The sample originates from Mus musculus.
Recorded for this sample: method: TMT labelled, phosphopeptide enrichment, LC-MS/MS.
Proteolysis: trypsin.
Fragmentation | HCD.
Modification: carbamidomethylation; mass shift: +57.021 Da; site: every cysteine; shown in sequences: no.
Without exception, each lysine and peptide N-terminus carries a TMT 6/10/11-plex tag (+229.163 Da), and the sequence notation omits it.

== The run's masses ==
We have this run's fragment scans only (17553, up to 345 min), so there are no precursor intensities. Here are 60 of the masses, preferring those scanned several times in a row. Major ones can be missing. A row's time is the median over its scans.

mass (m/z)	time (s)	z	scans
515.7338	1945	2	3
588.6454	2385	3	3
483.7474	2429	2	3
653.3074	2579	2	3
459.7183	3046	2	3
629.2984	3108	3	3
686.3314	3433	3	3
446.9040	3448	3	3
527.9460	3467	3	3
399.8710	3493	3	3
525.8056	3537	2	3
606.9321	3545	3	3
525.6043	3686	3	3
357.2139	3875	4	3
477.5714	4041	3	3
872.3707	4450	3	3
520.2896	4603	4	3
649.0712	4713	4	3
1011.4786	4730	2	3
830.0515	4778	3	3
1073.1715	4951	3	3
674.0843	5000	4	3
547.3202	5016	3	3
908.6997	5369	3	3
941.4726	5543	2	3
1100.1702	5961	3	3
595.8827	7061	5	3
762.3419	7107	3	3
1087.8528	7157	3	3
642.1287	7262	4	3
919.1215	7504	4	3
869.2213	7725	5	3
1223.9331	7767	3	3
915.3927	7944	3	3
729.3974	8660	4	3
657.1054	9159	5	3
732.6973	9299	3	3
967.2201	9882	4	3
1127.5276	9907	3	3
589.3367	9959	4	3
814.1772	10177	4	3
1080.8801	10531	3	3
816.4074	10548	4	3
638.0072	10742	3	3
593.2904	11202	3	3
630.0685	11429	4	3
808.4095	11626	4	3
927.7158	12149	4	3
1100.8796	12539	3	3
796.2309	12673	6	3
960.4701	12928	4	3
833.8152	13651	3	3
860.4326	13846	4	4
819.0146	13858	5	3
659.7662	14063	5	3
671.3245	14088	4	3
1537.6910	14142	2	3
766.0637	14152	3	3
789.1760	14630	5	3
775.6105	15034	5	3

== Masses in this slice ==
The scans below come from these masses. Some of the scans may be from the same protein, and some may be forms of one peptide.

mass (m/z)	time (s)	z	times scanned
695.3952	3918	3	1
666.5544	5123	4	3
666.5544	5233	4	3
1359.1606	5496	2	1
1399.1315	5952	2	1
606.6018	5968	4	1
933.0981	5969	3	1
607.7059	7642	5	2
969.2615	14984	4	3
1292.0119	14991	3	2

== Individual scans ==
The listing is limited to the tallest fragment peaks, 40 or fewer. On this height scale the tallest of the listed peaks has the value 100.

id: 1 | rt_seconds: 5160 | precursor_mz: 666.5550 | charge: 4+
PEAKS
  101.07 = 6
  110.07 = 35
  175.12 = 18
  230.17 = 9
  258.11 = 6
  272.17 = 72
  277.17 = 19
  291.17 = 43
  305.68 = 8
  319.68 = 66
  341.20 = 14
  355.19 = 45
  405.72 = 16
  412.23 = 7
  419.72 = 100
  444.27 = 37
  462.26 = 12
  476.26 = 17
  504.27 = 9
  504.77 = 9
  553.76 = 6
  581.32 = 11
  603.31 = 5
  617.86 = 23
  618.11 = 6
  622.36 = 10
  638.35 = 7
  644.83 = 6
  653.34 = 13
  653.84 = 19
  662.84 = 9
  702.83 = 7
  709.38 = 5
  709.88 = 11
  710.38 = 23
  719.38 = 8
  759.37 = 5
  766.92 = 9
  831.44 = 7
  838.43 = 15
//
Match: VDHGAEIITQS[Phospho]PSRS[Phospho]SVAS[Phospho]PR
Conf.: 20%
Runners-up: VDHGAEIITQS[Phospho]PSRSS[Phospho]VAS[Phospho]PR (15%); VDHGAEIITQS[Phospho]PS[Phospho]RSSVAS[Phospho]PR (15%); VDHGAEIIT[Phospho]QS[Phospho]PSRSSVAS[Phospho]PR (10%); other (40%)
The site of the modification is ambiguous.
Peak identities (best match):
mz,ion
101.07,imm Q
110.07,imm H
175.12,y1
230.17,cleaved tag
258.11,GAE internal
272.17,y2
291.17,b3++
319.68,b4++
341.20,y3-H3PO4
355.19,b5++
412.23,y4-H3PO4
419.72,b6++
444.27,b2
476.26,b7++
581.32,b3
638.35,b4
709.38,b5
838.43,b6

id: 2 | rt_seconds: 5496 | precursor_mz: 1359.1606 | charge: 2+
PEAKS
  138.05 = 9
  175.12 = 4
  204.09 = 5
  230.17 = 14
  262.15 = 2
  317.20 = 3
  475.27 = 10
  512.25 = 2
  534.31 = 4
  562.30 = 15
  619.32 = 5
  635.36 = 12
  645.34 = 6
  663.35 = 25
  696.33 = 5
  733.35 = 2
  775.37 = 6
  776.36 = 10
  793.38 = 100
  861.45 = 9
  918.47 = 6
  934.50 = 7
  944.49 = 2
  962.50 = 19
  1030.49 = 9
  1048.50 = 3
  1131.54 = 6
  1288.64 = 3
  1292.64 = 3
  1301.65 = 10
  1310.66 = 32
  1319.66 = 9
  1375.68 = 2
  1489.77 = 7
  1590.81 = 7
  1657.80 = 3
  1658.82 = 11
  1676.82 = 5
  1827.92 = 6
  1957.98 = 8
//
Match: SGTSTPTTPGSTAIT[Phospho]PGTPPSYSSR
Conf.: 60%
Runners-up: SGTSTPTTPGSTAITPGT[Phospho]PPSYSSR (35%)
The site of the modification is ambiguous.
Peak identities (best match):
mz,ion
175.12,y1
230.17,cleaved tag
262.15,y2
317.20,b1
475.27,b3
512.25,y4
534.31,a4
562.30,b4
635.36,a5
645.34,b5-H2O
663.35,b5
696.33,y6
775.37,y7-H2O
776.36,y7-NH3
793.38,y7
861.45,b7
934.50,a8
944.49,b8-H2O
962.50,b8
1030.49,y10-H2O
1048.50,y10
1131.54,y11-H3PO4
1375.68,b13

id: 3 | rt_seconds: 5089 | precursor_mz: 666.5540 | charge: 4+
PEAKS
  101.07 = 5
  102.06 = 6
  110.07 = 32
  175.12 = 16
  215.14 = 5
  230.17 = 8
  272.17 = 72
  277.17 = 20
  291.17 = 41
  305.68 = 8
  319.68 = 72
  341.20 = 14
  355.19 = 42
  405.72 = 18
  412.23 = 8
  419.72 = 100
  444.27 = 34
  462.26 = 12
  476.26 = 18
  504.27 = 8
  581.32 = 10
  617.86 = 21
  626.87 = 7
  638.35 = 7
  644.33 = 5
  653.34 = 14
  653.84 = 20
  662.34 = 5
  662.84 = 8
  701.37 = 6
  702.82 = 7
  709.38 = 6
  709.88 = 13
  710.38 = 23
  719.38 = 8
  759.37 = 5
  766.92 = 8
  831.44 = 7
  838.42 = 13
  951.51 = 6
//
Match: VDHGAEIITQS[Phospho]PSRS[Phospho]SVAS[Phospho]PR
Conf.: 20%
Runners-up: VDHGAEIITQS[Phospho]PSRSS[Phospho]VAS[Phospho]PR (15%); VDHGAEIITQS[Phospho]PS[Phospho]RSSVAS[Phospho]PR (15%); VDHGAEIIT[Phospho]QS[Phospho]PSRSSVAS[Phospho]PR (10%); other (40%)
The site of the modification is ambiguous.
Peak identities (best match):
mz,ion
101.07,imm Q
102.06,imm E
110.07,imm H
175.12,y1
215.14,IT internal
230.17,cleaved tag
272.17,y2
291.17,b3++
319.68,b4++
341.20,y3-H3PO4
355.19,b5++
412.23,y4-H3PO4
419.72,b6++
444.27,b2
476.26,b7++
581.32,b3
638.35,b4
709.38,b5
838.42,b6
951.51,b7

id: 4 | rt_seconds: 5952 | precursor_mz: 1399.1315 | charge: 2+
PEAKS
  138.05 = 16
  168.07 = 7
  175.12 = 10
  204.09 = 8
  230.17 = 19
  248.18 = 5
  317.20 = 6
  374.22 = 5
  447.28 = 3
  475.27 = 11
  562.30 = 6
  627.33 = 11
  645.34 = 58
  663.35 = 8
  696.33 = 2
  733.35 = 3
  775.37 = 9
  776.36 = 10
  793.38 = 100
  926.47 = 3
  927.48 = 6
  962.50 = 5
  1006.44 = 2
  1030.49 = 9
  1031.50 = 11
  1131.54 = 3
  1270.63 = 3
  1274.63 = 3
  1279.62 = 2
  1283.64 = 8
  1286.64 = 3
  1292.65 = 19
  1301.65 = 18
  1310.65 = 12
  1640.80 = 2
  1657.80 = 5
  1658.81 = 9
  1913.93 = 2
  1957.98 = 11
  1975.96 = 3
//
Match: SGTSTPTTPGS[Phospho]TAITPGT[Phospho]PPSYSSR
Conf.: 35%
Runners-up: SGTSTPTTPGST[Phospho]AITPGT[Phospho]PPSYSSR (30%); SGTSTPTT[Phospho]PGSTAITPGT[Phospho]PPSYSSR (10%); SGTSTPT[Phospho]TPGSTAITPGT[Phospho]PPSYSSR (5%); other (20%)
The site of the modification is ambiguous.
Peak identities (best match):
mz,ion
175.12,y1
230.17,cleaved tag
317.20,b1
374.22,b2
447.28,a3
475.27,b3
562.30,b4
645.34,b5-H2O
663.35,b5
696.33,y6
775.37,y7-H2O
776.36,y7-NH3
793.38,y7
962.50,b8
1030.49,y10-H3PO4
1031.50,y10-H3PO4 M+1
1131.54,y11-H3PO4
1286.64,b12-H3PO4

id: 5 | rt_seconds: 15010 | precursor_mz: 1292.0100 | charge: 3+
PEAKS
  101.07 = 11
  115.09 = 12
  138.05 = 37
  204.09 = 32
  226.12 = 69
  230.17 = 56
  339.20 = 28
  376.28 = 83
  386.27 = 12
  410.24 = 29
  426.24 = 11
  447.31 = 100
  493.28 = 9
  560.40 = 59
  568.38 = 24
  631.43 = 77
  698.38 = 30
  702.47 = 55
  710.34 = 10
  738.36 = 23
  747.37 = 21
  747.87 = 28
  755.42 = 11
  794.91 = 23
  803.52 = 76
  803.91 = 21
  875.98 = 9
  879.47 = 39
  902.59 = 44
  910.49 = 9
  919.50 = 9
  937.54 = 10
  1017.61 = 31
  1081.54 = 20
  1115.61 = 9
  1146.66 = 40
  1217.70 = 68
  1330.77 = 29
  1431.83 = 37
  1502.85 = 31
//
Match: RLS[Phospho]NVSSSGS[Phospho]INLLESPQLATLAEDVTAALAK
Conf.: 30%
Runners-up: RLS[Phospho]NVSSS[Phospho]GSINLLESPQLATLAEDVTAALAK (25%); RLS[Phospho]NVSS[Phospho]SGSINLLESPQLATLAEDVTAALAK (25%); RLS[Phospho]NVS[Phospho]SSGSINLLESPQLATLAEDVTAALAK (10%); other (10%)
The site of the modification is ambiguous.
Peak identities (best match):
mz,ion
101.07,imm Q
226.12,PQ internal
230.17,cleaved tag
339.20,PQL internal
376.28,y1
386.27,b1
410.24,PQLA internal
426.24,SPQL internal
447.31,y2
560.40,y3
568.38,b3-H3PO4
631.43,y4
702.47,y5
747.37,b12-H3PO4++
747.87,b12-H3PO4++ M+1
803.52,y6
803.91,b13-H3PO4++
879.47,b5
902.59,y7
1017.61,y8
1146.66,y9
1217.70,y10
1330.77,y11
1431.83,y12

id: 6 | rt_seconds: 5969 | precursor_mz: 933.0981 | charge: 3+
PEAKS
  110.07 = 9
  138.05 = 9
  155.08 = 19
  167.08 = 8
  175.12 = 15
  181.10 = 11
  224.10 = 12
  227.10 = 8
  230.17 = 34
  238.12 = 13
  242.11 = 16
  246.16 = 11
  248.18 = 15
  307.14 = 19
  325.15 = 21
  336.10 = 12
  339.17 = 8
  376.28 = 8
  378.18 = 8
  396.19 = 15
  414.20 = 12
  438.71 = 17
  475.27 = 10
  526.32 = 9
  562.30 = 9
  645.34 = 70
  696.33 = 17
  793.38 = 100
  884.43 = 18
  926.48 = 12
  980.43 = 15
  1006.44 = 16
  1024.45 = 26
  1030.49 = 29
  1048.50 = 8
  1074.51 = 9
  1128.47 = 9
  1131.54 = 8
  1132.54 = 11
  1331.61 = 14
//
Match: SGTST[Phospho]PTTPGSTAITPGT[Phospho]PPSYSSR
Conf.: 65%
Runners-up: SGTST[Phospho]PTTPGSTAIT[Phospho]PGTPPSYSSR (10%); other (25%)
The site of the modification is ambiguous.
Peak identities (best match):
mz,ion
155.08,PG internal
175.12,y1
224.10,PGS-H2O internal
230.17,cleaved tag
242.11,PGS internal
336.10,PGT[Phospho] internal
414.20,PGSTA internal
438.71,y8-H3PO4++
475.27,b3
562.30,b4
645.34,b5-H3PO4
696.33,y6
793.38,y7
1024.45,b8-H2O
1030.49,y10-H3PO4
1128.47,y10
1131.54,y11-H3PO4
1132.54,y11-H3PO4 M+1

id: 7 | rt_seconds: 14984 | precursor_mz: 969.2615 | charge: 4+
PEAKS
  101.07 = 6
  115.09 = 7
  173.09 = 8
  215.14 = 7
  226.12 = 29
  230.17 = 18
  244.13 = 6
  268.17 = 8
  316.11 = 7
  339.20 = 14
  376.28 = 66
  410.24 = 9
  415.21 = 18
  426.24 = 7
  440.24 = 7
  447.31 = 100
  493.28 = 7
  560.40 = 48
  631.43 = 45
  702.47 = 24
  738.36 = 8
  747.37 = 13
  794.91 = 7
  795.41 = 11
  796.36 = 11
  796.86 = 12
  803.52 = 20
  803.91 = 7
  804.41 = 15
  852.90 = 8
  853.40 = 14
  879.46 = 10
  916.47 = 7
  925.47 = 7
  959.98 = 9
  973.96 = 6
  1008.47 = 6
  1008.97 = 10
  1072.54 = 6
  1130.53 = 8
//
Match: RLS[Phospho]NVSSSGS[Phospho]INLLESPQLATLAEDVTAALAK
Conf.: 25%
Runners-up: RLS[Phospho]NVSS[Phospho]SGSINLLESPQLATLAEDVTAALAK (20%); RLS[Phospho]NVSSS[Phospho]GSINLLESPQLATLAEDVTAALAK (20%); RLS[Phospho]NVS[Phospho]SSGSINLLESPQLATLAEDVTAALAK (15%); other (20%)
The site of the modification is ambiguous.
Peak identities (best match):
mz,ion
101.07,imm Q
173.09,AT internal
215.14,TL internal
226.12,PQ internal
230.17,cleaved tag
244.13,TAA internal
316.11,AED internal
339.20,PQL internal
376.28,y1
410.24,PQLA internal
426.24,SPQL internal
440.24,b5++
447.31,y2
560.40,y3
631.43,y4
702.47,y5
747.37,b12-H3PO4++
796.36,b12++
796.86,b12++ M+1
803.52,y6
803.91,b13-H3PO4++
852.90,b13++
853.40,b13++ M+1
879.46,b5
973.96,b15++
1008.47,b16-H2O++
1008.97,b16-NH3++

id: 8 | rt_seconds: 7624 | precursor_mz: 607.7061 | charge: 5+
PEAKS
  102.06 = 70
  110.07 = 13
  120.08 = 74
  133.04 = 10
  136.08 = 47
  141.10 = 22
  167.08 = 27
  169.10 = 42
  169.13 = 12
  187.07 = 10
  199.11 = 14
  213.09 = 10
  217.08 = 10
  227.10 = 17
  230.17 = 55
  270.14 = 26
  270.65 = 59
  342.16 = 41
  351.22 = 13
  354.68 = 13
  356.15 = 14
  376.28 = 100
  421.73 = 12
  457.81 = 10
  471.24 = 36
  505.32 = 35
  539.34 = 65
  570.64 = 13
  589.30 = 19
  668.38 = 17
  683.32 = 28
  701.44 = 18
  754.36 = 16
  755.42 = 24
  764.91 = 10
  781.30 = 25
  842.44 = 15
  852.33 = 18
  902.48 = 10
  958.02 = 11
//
Match: DGS[Phospho]PDAPATPEKEEVAFSEYK
Conf.: 90%
Peak identities:
mz,ion
102.06,imm E
120.08,imm F
136.08,imm Y
141.10,AP-CO internal
169.10,AP internal
187.07,DA internal
199.11,TP internal
213.09,PD internal
217.08,SE internal
227.10,PE internal
230.17,cleaved tag
270.14,PAT internal
376.28,y1
471.24,b3-H3PO4
539.34,y2
668.38,y3
683.32,b5-H3PO4
754.36,b6-H3PO4
755.42,y4
781.30,b5
842.44,PEKEE internal
852.33,b6
902.48,y5

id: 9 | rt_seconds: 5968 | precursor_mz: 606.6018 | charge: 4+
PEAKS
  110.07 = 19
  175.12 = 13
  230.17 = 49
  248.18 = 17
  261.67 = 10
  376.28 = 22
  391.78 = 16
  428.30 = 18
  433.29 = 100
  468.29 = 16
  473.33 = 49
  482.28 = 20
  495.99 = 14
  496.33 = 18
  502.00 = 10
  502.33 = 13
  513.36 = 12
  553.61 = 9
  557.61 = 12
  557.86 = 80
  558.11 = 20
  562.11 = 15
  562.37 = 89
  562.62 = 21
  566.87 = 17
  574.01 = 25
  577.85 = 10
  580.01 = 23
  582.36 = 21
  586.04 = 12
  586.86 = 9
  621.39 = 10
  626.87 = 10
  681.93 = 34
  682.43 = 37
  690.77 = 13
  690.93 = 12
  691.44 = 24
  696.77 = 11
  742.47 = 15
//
Match: VAIIRT[Phospho]PPKS[Phospho]PATPK
Conf.: 85%
Runners-up: other (15%)
Peak identities:
mz,ion
230.17,cleaved tag
376.28,y1
391.78,b5++
433.29,b6-H3PO4++
473.33,y2
482.28,b6++
513.36,b3
681.93,y9-H3PO4++
682.43,y9-H3PO4++ M+1
742.47,y5

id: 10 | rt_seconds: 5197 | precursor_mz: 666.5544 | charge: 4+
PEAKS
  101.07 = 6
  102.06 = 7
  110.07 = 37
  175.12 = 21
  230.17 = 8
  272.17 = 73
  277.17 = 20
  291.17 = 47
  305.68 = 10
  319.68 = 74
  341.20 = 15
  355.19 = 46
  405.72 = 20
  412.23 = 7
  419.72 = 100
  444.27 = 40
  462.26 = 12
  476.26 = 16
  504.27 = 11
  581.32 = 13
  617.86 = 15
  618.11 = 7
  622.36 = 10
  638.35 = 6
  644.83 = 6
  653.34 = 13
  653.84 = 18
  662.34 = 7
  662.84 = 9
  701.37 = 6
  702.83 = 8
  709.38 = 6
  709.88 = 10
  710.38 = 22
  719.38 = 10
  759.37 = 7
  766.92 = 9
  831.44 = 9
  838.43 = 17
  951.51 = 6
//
Match: VDHGAEIITQS[Phospho]PSRS[Phospho]SVAS[Phospho]PR
Conf.: 20%
Runners-up: VDHGAEIITQS[Phospho]PSRSS[Phospho]VAS[Phospho]PR (15%); VDHGAEIITQS[Phospho]PS[Phospho]RSSVAS[Phospho]PR (15%); VDHGAEIIT[Phospho]QS[Phospho]PSRSSVAS[Phospho]PR (10%); other (40%)
The site of the modification is ambiguous.
Peak identities (best match):
mz,ion
101.07,imm Q
102.06,imm E
110.07,imm H
175.12,y1
230.17,cleaved tag
272.17,y2
291.17,b3++
319.68,b4++
341.20,y3-H3PO4
355.19,b5++
412.23,y4-H3PO4
419.72,b6++
444.27,b2
476.26,b7++
581.32,b3
638.35,b4
709.38,b5
838.43,b6
951.51,b7

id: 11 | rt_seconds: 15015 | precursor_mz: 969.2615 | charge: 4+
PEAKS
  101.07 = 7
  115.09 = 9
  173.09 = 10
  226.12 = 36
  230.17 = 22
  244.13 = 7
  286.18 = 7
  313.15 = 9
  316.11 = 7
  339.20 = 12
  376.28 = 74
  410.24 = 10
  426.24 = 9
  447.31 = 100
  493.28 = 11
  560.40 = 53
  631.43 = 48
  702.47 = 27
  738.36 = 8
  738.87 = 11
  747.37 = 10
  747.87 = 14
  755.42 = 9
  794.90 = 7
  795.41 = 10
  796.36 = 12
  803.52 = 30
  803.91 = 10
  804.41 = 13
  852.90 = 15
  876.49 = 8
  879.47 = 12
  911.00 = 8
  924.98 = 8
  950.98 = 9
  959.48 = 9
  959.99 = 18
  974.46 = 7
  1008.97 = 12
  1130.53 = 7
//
Match: RLS[Phospho]NVSSSGS[Phospho]INLLESPQLATLAEDVTAALAK
Conf.: 20%
Runners-up: RLS[Phospho]NVSS[Phospho]SGSINLLESPQLATLAEDVTAALAK (15%); RLS[Phospho]NVSSS[Phospho]GSINLLESPQLATLAEDVTAALAK (15%); RLS[Phospho]NVS[Phospho]SSGSINLLESPQLATLAEDVTAALAK (15%); other (35%)
The site of the modification is ambiguous.
Peak identities (best match):
mz,ion
101.07,imm Q
173.09,AT internal
226.12,PQ internal
230.17,cleaved tag
244.13,TAA internal
286.18,LAT internal
313.15,SPQ internal
316.11,AED internal
339.20,PQL internal
376.28,y1
410.24,PQLA internal
426.24,SPQL internal
447.31,y2
560.40,y3
631.43,y4
702.47,y5
747.37,b12-H3PO4++
747.87,b12-H3PO4++ M+1
796.36,b12++
803.52,y6
803.91,b13-H3PO4++
804.41,b13-H3PO4++ M+1
852.90,b13++
879.47,b5
924.98,b15-H3PO4++
1008.97,b16-NH3++

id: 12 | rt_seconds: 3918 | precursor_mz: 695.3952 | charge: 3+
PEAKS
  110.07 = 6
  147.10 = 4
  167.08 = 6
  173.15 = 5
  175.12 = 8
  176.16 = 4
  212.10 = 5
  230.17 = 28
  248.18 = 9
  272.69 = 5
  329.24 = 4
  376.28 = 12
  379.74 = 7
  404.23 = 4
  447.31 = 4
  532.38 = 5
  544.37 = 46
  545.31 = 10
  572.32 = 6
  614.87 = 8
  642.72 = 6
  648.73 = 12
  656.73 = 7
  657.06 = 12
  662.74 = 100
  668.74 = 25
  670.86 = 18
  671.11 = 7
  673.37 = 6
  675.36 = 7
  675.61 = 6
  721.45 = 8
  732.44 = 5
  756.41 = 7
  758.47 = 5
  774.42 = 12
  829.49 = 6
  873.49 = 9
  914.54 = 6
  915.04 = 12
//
Match: VTDGISKS[Phospho]PEKR
Conf.: 75%
Runners-up: VTDGIS[Phospho]KSPEKR (15%)
The site of the modification is ambiguous.
Peak identities (best match):
mz,ion
175.12,y1
230.17,cleaved tag
329.24,b1
379.74,y4++
532.38,y2
545.31,b3
614.87,b8-H3PO4++
662.74,precursor-H3PO4+++
721.45,y9-H3PO4++
758.47,y4
829.49,y11-H3PO4++

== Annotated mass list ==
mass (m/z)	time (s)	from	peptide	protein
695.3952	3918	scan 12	VTDGISKS[Phospho]PEKR (site uncertain)	Map2
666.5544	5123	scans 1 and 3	VDHGAEIITQS[Phospho]PSRS[Phospho]SVAS[Phospho]PR (only a guess)	Map2, if the peptide is right
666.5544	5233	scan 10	VDHGAEIITQS[Phospho]PSRS[Phospho]SVAS[Phospho]PR (only a guess)	Map2, if the peptide is right
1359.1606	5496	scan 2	SGTSTPTTPGSTAIT[Phospho]PGTPPSYSSR (site uncertain)	Map2
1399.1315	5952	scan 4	SGTSTPTTPGS[Phospho]TAITPGT[Phospho]PPSYSSR (site uncertain)	Map2
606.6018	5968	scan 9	VAIIRT[Phospho]PPKS[Phospho]PATPK	Map2
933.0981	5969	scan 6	SGTST[Phospho]PTTPGSTAITPGT[Phospho]PPSYSSR (uncertain)	Map2, if the peptide is right
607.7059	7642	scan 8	DGS[Phospho]PDAPATPEKEEVAFSEYK	Map2
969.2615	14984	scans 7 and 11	RLS[Phospho]NVSSSGS[Phospho]INLLESPQLATLAEDVTAALAK (only a guess)	Map2, if the peptide is right
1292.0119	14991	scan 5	RLS[Phospho]NVSSSGS[Phospho]INLLESPQLATLAEDVTAALAK (site uncertain)	Map2

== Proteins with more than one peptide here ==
- Scans 2, 4, 5, 8, 9 and 12: 5 peptides of Microtubule-associated protein 2 (Map2, P20357). These scans cover residues 1350-1370, 1532-1543, 1592-1616, 1645-1659 and 1794-1825 of its 1828 residues. Scans 1, 3, 6, 7, 10 and 11 may belong here too.